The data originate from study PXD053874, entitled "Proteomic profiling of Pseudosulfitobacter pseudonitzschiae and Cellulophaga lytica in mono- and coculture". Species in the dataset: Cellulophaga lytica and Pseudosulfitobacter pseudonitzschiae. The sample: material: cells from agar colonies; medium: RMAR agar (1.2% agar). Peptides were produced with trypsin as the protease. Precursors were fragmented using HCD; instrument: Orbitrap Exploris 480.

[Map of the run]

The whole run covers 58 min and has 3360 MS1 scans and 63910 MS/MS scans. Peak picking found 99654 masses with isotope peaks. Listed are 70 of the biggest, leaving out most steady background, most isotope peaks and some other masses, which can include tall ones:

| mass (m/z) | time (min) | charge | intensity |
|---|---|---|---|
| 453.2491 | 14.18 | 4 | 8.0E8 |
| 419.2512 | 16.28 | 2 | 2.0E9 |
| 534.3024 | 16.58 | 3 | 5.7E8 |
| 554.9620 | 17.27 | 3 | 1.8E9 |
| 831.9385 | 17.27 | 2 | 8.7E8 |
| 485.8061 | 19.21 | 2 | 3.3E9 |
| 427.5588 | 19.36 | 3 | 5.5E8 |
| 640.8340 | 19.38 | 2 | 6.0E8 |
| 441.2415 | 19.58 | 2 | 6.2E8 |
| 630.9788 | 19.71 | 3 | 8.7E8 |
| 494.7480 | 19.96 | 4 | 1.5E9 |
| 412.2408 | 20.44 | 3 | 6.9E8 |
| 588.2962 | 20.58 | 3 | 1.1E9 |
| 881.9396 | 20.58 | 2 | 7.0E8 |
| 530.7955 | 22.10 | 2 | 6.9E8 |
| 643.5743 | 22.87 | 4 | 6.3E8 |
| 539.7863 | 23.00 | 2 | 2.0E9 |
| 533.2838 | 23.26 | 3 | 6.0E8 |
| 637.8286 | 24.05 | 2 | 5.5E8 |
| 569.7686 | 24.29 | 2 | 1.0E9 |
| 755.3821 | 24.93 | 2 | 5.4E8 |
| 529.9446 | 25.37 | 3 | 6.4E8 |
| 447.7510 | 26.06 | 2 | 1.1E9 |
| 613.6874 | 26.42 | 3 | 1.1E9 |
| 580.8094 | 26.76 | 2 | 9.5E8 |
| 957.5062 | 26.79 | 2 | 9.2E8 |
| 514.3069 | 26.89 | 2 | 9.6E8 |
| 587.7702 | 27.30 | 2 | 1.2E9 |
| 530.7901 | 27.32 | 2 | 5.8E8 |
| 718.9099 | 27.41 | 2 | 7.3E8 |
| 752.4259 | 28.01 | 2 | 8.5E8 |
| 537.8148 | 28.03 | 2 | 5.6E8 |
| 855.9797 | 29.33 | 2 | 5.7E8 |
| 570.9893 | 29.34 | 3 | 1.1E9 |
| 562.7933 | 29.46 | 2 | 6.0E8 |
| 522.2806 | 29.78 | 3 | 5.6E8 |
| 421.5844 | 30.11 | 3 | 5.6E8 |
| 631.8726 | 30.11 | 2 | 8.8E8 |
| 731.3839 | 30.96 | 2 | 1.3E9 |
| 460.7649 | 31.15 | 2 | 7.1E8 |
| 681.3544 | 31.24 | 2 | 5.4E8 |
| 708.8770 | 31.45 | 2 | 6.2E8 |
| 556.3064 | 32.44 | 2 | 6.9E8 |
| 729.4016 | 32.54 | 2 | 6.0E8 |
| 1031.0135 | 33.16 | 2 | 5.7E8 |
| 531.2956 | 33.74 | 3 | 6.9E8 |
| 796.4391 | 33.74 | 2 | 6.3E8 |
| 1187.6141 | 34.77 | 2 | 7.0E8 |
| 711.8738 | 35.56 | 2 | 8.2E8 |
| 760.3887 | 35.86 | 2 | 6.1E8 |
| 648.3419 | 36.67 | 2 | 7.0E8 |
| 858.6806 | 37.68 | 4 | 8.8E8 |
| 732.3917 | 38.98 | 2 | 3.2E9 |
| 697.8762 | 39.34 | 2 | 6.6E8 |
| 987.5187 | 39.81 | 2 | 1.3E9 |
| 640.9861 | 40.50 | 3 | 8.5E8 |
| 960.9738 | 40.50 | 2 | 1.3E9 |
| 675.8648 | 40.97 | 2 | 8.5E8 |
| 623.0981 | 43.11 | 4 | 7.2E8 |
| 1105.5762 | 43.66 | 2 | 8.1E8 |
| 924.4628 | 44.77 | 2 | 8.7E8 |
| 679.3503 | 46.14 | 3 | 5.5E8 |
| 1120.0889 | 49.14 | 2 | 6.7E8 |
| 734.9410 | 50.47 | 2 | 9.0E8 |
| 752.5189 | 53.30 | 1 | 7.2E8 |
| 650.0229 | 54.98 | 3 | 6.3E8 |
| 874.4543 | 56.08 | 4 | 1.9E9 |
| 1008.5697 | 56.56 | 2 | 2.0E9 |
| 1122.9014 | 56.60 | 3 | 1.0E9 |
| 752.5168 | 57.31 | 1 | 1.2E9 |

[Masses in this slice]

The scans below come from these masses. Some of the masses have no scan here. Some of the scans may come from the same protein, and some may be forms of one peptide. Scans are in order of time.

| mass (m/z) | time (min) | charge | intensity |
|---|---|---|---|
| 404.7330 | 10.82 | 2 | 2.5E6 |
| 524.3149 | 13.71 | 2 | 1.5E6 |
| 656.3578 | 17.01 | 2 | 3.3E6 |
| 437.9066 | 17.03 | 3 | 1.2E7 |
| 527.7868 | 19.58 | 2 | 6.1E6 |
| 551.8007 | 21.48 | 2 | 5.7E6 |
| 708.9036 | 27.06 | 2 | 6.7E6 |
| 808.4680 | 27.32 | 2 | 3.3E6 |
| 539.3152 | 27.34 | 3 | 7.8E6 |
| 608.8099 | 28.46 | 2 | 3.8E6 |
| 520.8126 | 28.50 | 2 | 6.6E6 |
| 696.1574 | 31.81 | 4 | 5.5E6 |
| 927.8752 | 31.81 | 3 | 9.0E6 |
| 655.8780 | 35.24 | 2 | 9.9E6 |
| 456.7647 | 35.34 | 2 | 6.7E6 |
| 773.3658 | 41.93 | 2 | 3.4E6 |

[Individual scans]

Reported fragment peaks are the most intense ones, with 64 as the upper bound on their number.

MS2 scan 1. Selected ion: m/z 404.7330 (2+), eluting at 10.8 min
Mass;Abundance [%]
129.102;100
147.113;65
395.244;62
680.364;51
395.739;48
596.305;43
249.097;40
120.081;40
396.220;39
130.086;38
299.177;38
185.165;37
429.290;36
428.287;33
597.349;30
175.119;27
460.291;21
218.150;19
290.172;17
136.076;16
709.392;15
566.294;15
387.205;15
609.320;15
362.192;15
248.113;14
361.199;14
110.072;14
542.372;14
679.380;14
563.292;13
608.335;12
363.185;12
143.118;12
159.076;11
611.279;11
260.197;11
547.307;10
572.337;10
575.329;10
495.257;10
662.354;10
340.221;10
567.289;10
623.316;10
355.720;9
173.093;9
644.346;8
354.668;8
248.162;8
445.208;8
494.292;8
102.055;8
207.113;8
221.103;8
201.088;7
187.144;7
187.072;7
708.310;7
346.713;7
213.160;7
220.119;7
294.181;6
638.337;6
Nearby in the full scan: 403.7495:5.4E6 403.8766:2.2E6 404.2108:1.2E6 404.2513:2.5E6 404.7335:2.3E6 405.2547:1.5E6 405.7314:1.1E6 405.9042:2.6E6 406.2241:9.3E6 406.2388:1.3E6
Sequences that fit:
1. KADFTVK - confident
From: NAD kinase (nadK, F0RD64)
Assignments: {"147.113": "y1", "494.292": "y4", "609.320": "y5", "680.364": "y6", "563.292": "b5", "662.354": "b6", "129.102": "y1-18", "130.086": "y1-17", "445.208": "b4-17", "644.346": "b6-18", "396.220": "precursor-17^2", "120.081": "imm F"}

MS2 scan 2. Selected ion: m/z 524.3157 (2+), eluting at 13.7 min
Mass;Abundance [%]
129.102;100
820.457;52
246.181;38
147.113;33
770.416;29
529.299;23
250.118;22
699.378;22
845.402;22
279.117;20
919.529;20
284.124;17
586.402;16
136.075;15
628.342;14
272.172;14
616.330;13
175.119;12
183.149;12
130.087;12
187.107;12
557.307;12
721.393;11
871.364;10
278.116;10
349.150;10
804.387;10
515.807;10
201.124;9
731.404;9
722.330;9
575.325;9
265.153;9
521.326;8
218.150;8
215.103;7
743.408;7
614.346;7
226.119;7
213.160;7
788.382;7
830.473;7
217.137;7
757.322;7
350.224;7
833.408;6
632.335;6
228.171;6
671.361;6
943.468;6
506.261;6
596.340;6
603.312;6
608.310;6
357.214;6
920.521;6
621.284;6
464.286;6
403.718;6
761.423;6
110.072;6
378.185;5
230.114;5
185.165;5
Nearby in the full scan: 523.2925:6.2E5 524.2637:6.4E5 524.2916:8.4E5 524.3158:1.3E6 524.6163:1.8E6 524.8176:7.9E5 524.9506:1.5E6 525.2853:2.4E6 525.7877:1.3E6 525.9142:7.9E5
Sequences that fit:
1. KVVQEFVAK - confident
From: NAD kinase (nadK, F0RD64)
Assignments: {"147.113": "y1", "218.150": "y2", "464.286": "y4", "721.393": "y6", "820.457": "y7", "919.529": "y8", "228.171": "b2", "731.404": "b6", "830.473": "b7", "129.102": "y1-18", "130.087": "y1-17", "201.124": "y2-17", "575.325": "y5-18", "515.807": "precursor-17^2"}

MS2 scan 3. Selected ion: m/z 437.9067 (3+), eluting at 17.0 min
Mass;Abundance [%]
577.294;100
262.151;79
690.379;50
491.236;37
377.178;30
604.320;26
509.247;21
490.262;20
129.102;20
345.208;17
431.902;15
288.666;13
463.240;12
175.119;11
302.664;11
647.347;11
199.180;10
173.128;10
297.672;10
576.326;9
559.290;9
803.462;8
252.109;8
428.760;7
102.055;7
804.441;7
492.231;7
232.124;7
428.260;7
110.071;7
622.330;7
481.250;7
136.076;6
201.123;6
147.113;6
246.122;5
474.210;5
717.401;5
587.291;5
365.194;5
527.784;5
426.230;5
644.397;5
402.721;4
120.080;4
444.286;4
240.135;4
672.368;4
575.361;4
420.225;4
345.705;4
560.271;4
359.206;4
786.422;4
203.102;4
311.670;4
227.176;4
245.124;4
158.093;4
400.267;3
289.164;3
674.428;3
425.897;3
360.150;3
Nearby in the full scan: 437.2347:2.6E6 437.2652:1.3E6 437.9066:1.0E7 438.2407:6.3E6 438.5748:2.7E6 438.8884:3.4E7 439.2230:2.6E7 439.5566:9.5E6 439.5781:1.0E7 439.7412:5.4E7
Sequences that fit:
1. EKNHLLSLDSR - confident
From: NAD kinase (nadK, F0RD64)
Assignments: {"175.119": "y1", "262.151": "y2", "377.178": "y3", "490.262": "y4", "577.294": "y5", "690.379": "y6", "803.462": "y7", "527.784": "y9^2", "509.247": "b4", "622.330": "b5", "311.670": "b5^2", "158.093": "y1-17", "245.124": "y2-17", "360.150": "y3-17", "560.271": "y5-17", "672.368": "y6-18", "240.135": "b2-18", "491.236": "b4-18", "246.122": "b4-18^2", "604.320": "b5-18", "302.664": "b5-18^2", "717.401": "b6-18", "359.206": "b6-18^2", "804.441": "b7-18", "402.721": "b7-18^2", "102.055": "a1", "481.250": "a4", "431.902": "precursor-18^3", "173.128": "internal LS-28", "199.180": "internal LL-28", "201.123": "internal LS", "227.176": "internal LL", "252.109": "internal NH", "365.194": "internal NHL", "110.071": "imm H"}

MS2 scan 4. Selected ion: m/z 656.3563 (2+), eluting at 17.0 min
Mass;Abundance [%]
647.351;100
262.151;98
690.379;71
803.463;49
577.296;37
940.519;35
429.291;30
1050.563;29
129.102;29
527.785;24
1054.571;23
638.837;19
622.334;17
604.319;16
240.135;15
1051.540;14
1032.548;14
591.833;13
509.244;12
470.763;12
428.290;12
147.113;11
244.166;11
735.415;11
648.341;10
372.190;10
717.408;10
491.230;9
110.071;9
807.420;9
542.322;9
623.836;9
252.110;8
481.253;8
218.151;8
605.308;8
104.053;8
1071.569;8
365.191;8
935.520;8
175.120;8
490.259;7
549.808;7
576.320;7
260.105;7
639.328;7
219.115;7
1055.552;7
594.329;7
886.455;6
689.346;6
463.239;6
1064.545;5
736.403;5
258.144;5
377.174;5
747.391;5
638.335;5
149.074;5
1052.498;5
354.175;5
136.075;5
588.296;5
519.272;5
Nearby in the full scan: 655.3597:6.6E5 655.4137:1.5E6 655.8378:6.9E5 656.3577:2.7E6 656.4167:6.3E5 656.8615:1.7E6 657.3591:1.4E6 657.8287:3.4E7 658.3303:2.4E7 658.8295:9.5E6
The same neutral mass as scan 3, at another charge and at about the same time. Shared peaks include scan 3's y1, y2, y3, y4, y5, y6, y7 and y9^2.
Sequences that fit:
1. EKNHLLSLDSR - confident
From: NAD kinase (nadK, F0RD64)
Assignments: {"175.120": "y1", "262.151": "y2", "377.174": "y3", "490.259": "y4", "577.296": "y5", "690.379": "y6", "803.463": "y7", "940.519": "y8", "470.763": "y8^2", "1054.571": "y9", "527.785": "y9^2", "591.833": "y10^2", "258.144": "b2", "372.190": "b3", "509.244": "b4", "622.334": "b5", "735.415": "b6", "935.520": "b8", "1050.563": "b9", "519.272": "y9-17^2", "240.135": "b2-18", "354.175": "b3-18", "491.230": "b4-18", "604.319": "b5-18", "605.308": "b5-17", "717.408": "b6-18", "1032.548": "b9-18", "481.253": "a4", "647.351": "precursor-18^2", "252.110": "internal NH", "365.191": "internal NHL", "110.071": "imm H"}

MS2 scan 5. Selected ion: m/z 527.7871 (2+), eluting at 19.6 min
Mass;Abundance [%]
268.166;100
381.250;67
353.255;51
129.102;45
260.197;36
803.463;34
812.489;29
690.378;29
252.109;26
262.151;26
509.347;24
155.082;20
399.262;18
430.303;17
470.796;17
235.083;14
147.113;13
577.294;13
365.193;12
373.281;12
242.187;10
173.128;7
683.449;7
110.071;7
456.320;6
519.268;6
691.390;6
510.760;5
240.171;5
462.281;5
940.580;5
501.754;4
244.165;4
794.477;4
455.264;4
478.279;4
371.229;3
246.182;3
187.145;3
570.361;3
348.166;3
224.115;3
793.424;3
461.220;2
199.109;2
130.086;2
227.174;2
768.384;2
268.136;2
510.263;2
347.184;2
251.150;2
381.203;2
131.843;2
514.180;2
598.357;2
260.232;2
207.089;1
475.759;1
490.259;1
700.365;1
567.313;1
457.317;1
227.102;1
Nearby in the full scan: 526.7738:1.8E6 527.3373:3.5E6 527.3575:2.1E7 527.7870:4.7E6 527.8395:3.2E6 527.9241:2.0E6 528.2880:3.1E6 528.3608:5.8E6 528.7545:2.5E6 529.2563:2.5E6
Relative to scan 4, this peptide measures about 257.14 Da lighter. Recurring here: scan 4's y2, y4, y5, y6 and y7. Moved by the same mass: that scan's b4 to 252.109 (b2 here), b5 to 365.193 (b3 here), b6 to 478.279 (b4 here), b9 to 793.424 (b7 here).
Sequences that fit:
1. NHLLSLDSR - confident
From: NAD kinase (nadK, F0RD64)
Assignments: {"262.151": "y2", "490.259": "y4", "577.294": "y5", "690.378": "y6", "803.463": "y7", "252.109": "b2", "365.193": "b3", "478.279": "b4", "793.424": "b7", "235.083": "b2-17", "347.184": "b3-18", "348.166": "b3-17", "224.115": "a2", "519.268": "precursor-17^2", "110.071": "imm H"}
Probably mixed in: IKEINPLVK/2 at m/z 527.33, with y1 147.113, b2 242.187, y2 246.182, b3 371.229, y4 456.320, y5 570.361, b5 598.357, y6 683.449, y7 812.489, y8 940.580

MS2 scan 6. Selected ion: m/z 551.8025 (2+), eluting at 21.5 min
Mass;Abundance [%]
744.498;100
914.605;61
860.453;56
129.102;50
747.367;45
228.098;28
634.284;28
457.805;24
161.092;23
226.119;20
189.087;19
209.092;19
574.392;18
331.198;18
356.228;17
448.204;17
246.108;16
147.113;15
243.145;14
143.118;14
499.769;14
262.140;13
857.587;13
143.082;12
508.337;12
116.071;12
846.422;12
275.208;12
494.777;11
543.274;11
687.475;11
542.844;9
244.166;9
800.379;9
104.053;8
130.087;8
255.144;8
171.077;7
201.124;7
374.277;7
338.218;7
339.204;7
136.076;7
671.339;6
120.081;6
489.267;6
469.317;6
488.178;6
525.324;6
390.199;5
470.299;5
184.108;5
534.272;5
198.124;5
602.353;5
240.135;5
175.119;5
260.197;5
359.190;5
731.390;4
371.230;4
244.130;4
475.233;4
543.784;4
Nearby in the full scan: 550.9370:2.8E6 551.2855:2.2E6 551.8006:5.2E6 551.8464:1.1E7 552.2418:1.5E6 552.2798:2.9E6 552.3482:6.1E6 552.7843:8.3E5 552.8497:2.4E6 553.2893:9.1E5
Sequences that fit:
1. NKLLWGEDK - confident
From: NAD kinase (nadK, F0RD64)
Assignments: {"147.113": "y1", "262.140": "y2", "448.204": "y4", "634.284": "y5", "747.367": "y6", "860.453": "y7", "494.777": "y8^2", "243.145": "b2", "356.228": "b3", "469.317": "b4", "129.102": "y1-18", "130.087": "y1-17", "244.130": "y2-18", "226.119": "b2-17", "338.218": "b3-18", "339.204": "b3-17", "488.178": "internal WGED"}
Probably mixed in: STGIGLSIVKK/2 at m/z 551.85, with b2 189.087, b3 246.108, y2 275.208, b4 359.190, y3 374.277, y5 574.392, y6 687.475, y7 744.498, y8 857.587, y9 914.605

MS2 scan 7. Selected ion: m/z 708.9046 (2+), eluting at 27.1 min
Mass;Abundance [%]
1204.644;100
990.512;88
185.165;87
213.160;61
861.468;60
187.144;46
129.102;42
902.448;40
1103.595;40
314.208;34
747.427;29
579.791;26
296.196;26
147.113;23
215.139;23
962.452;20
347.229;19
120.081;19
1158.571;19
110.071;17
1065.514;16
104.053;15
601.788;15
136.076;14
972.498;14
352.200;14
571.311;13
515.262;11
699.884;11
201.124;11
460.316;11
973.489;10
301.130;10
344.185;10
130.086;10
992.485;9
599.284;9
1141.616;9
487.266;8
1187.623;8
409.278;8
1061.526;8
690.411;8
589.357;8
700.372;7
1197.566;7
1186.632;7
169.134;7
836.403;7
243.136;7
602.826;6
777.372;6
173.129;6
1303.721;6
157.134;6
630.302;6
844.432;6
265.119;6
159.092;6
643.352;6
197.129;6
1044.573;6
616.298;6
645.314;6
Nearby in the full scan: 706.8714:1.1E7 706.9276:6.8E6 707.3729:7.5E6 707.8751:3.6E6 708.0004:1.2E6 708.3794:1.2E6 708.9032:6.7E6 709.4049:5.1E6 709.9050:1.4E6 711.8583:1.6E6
Sequences that fit:
1. IVTLENGTEITVK - confident
From: NAD kinase (nadK, F0RD64)
Assignments: {"147.113": "y1", "347.229": "y3", "460.316": "y4", "589.357": "y5", "690.411": "y6", "747.427": "y7", "861.468": "y8", "990.512": "y9", "1103.595": "y10", "1204.644": "y11", "602.826": "y11^2", "1303.721": "y12", "213.160": "b2", "314.208": "b3", "129.102": "y1-18", "130.086": "y1-17", "972.498": "y9-18", "973.489": "y9-17", "1186.632": "y11-18", "1187.623": "y11-17", "643.352": "y12-18^2", "296.196": "b3-18", "409.278": "b4-18", "185.165": "a2", "173.129": "internal VT-28", "187.144": "internal TL-28", "197.129": "internal TL-18", "201.124": "internal VT", "215.139": "internal TL", "243.136": "internal LE", "344.185": "internal TLE"}

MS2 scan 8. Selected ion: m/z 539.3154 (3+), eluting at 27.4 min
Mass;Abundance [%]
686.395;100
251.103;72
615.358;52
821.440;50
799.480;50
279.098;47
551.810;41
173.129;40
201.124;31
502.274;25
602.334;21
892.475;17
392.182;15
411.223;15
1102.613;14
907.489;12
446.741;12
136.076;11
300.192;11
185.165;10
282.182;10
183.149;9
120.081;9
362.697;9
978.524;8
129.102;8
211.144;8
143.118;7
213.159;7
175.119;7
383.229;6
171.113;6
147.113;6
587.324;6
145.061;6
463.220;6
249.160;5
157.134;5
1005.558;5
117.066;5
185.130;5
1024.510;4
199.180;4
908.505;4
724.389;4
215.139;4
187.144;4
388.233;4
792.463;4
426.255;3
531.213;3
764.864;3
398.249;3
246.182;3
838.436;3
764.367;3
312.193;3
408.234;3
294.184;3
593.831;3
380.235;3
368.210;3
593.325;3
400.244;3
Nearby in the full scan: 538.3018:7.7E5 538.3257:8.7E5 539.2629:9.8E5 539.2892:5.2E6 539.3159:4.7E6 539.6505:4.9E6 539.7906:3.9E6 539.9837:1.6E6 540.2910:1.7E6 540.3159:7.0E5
Sequences that fit:
1. SLVITPIAPHNLNAR - confident
From: NAD kinase (nadK, F0RD64)
Assignments: {"175.119": "y1", "587.324": "y5", "724.389": "y6", "362.697": "y6^2", "821.440": "y7", "411.223": "y7^2", "892.475": "y8", "446.741": "y8^2", "1005.558": "y9", "1102.613": "y10", "551.810": "y10^2", "602.334": "y11^2", "201.124": "b2", "300.192": "b3", "593.325": "y11-18^2", "282.182": "b3-18", "173.129": "a2", "294.184": "internal ITP-18", "312.193": "internal ITP", "383.229": "internal TPIA", "593.831": "y11-18^2 13C"}

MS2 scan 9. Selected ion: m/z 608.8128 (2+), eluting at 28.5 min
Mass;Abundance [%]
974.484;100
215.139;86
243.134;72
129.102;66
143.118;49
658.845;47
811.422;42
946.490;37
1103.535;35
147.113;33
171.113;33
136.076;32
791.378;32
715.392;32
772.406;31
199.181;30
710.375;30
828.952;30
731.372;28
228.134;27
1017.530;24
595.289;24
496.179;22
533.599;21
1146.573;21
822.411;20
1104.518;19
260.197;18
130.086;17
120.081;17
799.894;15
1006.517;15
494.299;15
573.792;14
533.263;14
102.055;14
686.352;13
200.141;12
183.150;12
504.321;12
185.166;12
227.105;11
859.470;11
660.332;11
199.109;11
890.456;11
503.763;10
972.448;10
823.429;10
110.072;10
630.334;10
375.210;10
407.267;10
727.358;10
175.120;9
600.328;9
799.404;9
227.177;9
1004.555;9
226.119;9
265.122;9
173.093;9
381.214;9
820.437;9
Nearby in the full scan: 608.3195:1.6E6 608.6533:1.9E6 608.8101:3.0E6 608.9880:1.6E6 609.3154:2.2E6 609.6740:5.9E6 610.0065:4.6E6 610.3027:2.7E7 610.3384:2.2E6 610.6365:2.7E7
Sequences that fit:
1. IEYTSESFLK - confident
From: NAD kinase (nadK, F0RD64)
Assignments: {"147.113": "y1", "260.197": "y2", "407.267": "y3", "494.299": "y4", "710.375": "y6", "811.422": "y7", "974.484": "y8", "1103.535": "y9", "243.134": "b2", "129.102": "y1-18", "130.086": "y1-17", "215.139": "a2", "102.055": "imm E", "120.081": "imm F", "136.076": "imm Y"}

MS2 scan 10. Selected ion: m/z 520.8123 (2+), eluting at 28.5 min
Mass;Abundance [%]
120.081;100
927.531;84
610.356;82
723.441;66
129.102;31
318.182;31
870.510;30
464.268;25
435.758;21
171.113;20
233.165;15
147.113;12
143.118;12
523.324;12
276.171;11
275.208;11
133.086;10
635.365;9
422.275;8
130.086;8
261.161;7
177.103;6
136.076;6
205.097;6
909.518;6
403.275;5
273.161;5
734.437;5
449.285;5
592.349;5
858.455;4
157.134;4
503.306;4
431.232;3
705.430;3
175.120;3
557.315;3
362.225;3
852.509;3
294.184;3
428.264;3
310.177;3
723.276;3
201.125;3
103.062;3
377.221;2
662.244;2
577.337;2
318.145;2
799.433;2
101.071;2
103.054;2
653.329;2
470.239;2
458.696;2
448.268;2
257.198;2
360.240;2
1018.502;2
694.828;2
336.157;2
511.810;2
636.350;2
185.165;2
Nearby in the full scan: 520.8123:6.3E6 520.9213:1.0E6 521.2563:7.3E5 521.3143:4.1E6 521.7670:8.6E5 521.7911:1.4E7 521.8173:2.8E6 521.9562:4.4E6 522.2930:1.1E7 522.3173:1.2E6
Sequences that fit:
1. LGFLSTFKK - confident
From: NAD kinase (nadK, F0RD64)
Assignments: {"147.113": "y1", "275.208": "y2", "422.275": "y3", "523.324": "y4", "610.356": "y5", "723.441": "y6", "362.225": "y6^2", "870.510": "y7", "435.758": "y7^2", "927.531": "y8", "464.268": "y8^2", "171.113": "b2", "318.182": "b3", "129.102": "y1-18", "130.086": "y1-17", "257.198": "y2-18", "592.349": "y5-18", "705.430": "y6-18", "909.518": "y8-18", "143.118": "a2", "511.810": "precursor-18^2", "177.103": "internal GF-28", "201.125": "internal LS", "205.097": "internal GF", "233.165": "internal FL-28", "261.161": "internal FL", "276.171": "internal FK", "318.145": "internal STF-18", "336.157": "internal STF", "377.221": "internal TFK", "120.081": "imm F"}

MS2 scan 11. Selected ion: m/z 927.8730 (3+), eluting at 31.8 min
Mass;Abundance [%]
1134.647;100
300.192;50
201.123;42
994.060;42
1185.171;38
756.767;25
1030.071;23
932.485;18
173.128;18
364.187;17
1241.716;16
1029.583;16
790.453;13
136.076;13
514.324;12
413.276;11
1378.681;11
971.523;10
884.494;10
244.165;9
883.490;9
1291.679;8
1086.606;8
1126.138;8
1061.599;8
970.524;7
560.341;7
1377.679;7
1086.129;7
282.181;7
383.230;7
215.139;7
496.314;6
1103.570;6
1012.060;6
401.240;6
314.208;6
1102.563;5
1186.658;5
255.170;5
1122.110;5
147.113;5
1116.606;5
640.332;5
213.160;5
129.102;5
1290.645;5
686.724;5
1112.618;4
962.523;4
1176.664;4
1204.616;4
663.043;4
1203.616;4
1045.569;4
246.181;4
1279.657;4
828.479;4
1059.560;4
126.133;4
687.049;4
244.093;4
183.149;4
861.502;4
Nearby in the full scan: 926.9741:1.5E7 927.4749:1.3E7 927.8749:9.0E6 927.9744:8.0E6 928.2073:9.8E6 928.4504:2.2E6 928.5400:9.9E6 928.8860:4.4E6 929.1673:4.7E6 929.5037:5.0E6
Compared with scan 8, the neutral mass is about 1165.67 Da heavier. The peaks in common include that scan's b2 and b3. Moved by the same mass, divided by the ion's charge: scan 8's y7^2 to 994.060 (y18^2 here), y8^2 to 1029.583 (y19^2 here), y10^2 to 1134.647 (y21^2 here), y11^2 to 1185.171 (y22^2 here).
Sequences that fit:
1. SLVITPIAPHNLNARPLVISDNTVVK - probable
From: NAD kinase (nadK, F0RD64)
Assignments: {"147.113": "y1", "246.181": "y2", "173.128": "y3^2", "560.341": "y5", "994.060": "y18^2", "1029.583": "y19^2", "1086.129": "y20^2", "1134.647": "y21^2", "1185.171": "y22^2", "1241.716": "y23^2", "201.123": "b2", "300.192": "b3", "413.276": "b4", "514.324": "b5", "129.102": "y1-18", "215.139": "y4-17^2", "1126.138": "y21-17^2", "1176.664": "y22-17^2", "282.181": "b3-18", "496.314": "b5-18", "790.453": "b15-18^2", "213.160": "internal LV", "314.208": "internal VIT", "383.230": "internal TPIA"}

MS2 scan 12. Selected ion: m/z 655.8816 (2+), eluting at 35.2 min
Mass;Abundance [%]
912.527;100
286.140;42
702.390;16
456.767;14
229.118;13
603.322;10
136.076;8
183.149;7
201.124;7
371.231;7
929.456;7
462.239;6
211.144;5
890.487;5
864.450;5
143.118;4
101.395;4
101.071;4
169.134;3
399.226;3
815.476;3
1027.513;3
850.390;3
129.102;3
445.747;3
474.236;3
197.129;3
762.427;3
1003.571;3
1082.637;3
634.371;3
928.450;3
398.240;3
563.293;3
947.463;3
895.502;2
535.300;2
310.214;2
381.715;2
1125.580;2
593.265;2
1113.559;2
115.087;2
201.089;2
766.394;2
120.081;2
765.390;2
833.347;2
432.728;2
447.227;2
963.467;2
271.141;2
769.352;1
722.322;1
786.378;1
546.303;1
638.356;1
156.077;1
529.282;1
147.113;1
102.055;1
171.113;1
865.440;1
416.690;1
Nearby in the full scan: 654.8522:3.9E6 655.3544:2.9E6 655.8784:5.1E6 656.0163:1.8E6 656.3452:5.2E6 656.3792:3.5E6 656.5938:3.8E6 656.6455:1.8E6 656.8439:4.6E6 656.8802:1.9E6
Sequences that fit:
1. DLGIPIVGVNTGR - probable
From: NAD kinase (nadK, F0RD64)
Assignments: {"546.303": "y5", "603.322": "y6", "702.390": "y7", "815.476": "y8", "912.527": "y9", "456.767": "y9^2", "1082.637": "y11", "229.118": "b2", "286.140": "b3", "399.226": "b4", "895.502": "y9-17", "201.124": "a2", "371.231": "a4", "143.118": "internal LG-28", "171.113": "internal LG", "183.149": "internal IP-28", "211.144": "internal IP", "310.214": "internal PIV"}
Probably mixed in: AAQTLRDDLELVNGVYPEFSKEK/4 at m/z 656.34, with y1 147.113, b3 271.141, y5 638.356, y7 864.450, y8 1027.513, b10 1113.559

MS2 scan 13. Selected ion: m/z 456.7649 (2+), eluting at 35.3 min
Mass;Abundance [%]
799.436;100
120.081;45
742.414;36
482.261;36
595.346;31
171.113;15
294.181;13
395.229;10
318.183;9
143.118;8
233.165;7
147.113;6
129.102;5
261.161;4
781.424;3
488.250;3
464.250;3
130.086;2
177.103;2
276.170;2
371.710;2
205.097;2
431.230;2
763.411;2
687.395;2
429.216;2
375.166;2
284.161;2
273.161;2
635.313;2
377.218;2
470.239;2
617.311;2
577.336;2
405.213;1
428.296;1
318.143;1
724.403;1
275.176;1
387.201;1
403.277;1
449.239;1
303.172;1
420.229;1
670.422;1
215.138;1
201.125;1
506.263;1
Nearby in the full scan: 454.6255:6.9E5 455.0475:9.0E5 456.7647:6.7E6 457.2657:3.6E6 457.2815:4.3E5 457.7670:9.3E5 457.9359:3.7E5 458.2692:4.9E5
Relative to scan 10, this peptide measures about 128.09 Da lighter. The peaks in common include scan 10's b2, b3 and y1. Moved by the same mass: scan 10's y3 to 294.181 (y2 here), y4 to 395.229 (y3 here), y5 to 482.261 (y4 here), y6 to 595.346 (y5 here), y7 to 742.414 (y6 here).
Sequences that fit:
1. LGFLSTFK - confident
From: NAD kinase (nadK, F0RD64)
Assignments: {"147.113": "y1", "294.181": "y2", "395.229": "y3", "482.261": "y4", "595.346": "y5", "742.414": "y6", "371.710": "y6^2", "799.436": "y7", "171.113": "b2", "318.183": "b3", "129.102": "y1-18", "130.086": "y1-17", "276.170": "y2-18", "377.218": "y3-18", "464.250": "y4-18", "577.336": "y5-18", "724.403": "y6-18", "781.424": "y7-18", "143.118": "a2", "177.103": "internal GF-28", "201.125": "internal LS", "205.097": "internal GF", "233.165": "internal FL-28", "261.161": "internal FL", "405.213": "internal GFLS", "449.239": "internal FLST", "120.081": "imm F"}

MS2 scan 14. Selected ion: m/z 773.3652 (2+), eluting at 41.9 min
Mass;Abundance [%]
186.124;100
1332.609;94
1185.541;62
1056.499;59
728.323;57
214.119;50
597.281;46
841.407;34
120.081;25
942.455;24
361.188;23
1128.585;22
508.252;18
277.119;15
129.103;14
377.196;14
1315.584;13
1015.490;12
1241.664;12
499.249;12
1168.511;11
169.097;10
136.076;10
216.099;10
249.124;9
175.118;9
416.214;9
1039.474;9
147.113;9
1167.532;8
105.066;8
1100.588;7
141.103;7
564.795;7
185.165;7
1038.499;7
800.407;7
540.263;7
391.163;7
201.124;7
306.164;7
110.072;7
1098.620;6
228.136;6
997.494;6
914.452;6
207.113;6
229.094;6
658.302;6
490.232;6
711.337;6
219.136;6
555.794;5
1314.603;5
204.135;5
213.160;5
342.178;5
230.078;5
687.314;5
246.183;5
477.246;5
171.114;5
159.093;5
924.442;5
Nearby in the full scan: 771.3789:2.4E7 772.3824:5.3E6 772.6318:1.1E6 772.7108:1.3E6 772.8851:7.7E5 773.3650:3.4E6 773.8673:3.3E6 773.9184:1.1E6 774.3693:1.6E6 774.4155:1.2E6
Sequences that fit:
1. NVFENTLMGYAMR - confident
From: Iduronate-2-sulfatase (Celly_1791, F0RBY0)
Assignments: {"175.118": "y1", "377.196": "y3", "540.263": "y4", "597.281": "y5", "728.323": "y6", "841.407": "y7", "942.455": "y8", "1056.499": "y9", "1185.541": "y10", "1332.609": "y11", "214.119": "b2", "361.188": "b3", "490.232": "b4", "924.442": "y8-18", "1039.474": "y9-17", "1167.532": "y10-18", "1168.511": "y10-17", "1314.603": "y11-18", "1315.584": "y11-17", "658.302": "y11-17^2", "687.314": "b6-18", "186.124": "a2", "216.099": "internal NT", "249.124": "internal FE-28", "277.119": "internal FE", "391.163": "internal FEN", "120.081": "imm F", "136.076": "imm Y"}

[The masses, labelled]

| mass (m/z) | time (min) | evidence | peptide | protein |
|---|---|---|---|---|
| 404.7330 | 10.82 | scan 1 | KADFTVK | nadK |
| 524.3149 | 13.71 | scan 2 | KVVQEFVAK | nadK |
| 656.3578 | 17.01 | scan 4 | EKNHLLSLDSR | nadK |
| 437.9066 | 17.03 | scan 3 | EKNHLLSLDSR | nadK |
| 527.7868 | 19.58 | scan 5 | NHLLSLDSR | nadK |
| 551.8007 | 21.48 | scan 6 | NKLLWGEDK | nadK |
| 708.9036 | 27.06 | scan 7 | IVTLENGTEITVK | nadK |
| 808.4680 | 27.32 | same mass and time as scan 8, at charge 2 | SLVITPIAPHNLNAR | nadK |
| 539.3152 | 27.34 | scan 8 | SLVITPIAPHNLNAR | nadK |
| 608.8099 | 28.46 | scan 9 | IEYTSESFLK | nadK |
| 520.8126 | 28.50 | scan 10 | LGFLSTFKK | nadK |
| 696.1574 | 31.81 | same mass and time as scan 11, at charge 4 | SLVITPIAPHNLNARPLVISDNTVVK | nadK |
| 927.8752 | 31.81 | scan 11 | SLVITPIAPHNLNARPLVISDNTVVK | nadK |
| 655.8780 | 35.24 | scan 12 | DLGIPIVGVNTGR | nadK |
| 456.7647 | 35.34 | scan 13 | LGFLSTFK | nadK |
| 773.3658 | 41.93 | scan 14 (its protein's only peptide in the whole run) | NVFENTLMGYAMR | Iduronate-2-sulfatase (F0RBY0) (rests on one peptide) |

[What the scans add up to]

- Scans 1, 2, 3, 4, 5, 6, 7, 8, 9, 10, 11, 12 and 13: 12 peptides of NAD kinase (nadK, F0RD64). These scans cover residues 85-106, 111-119, 206-231, 238-268, 270-279 and 283-291 of its 293 residues.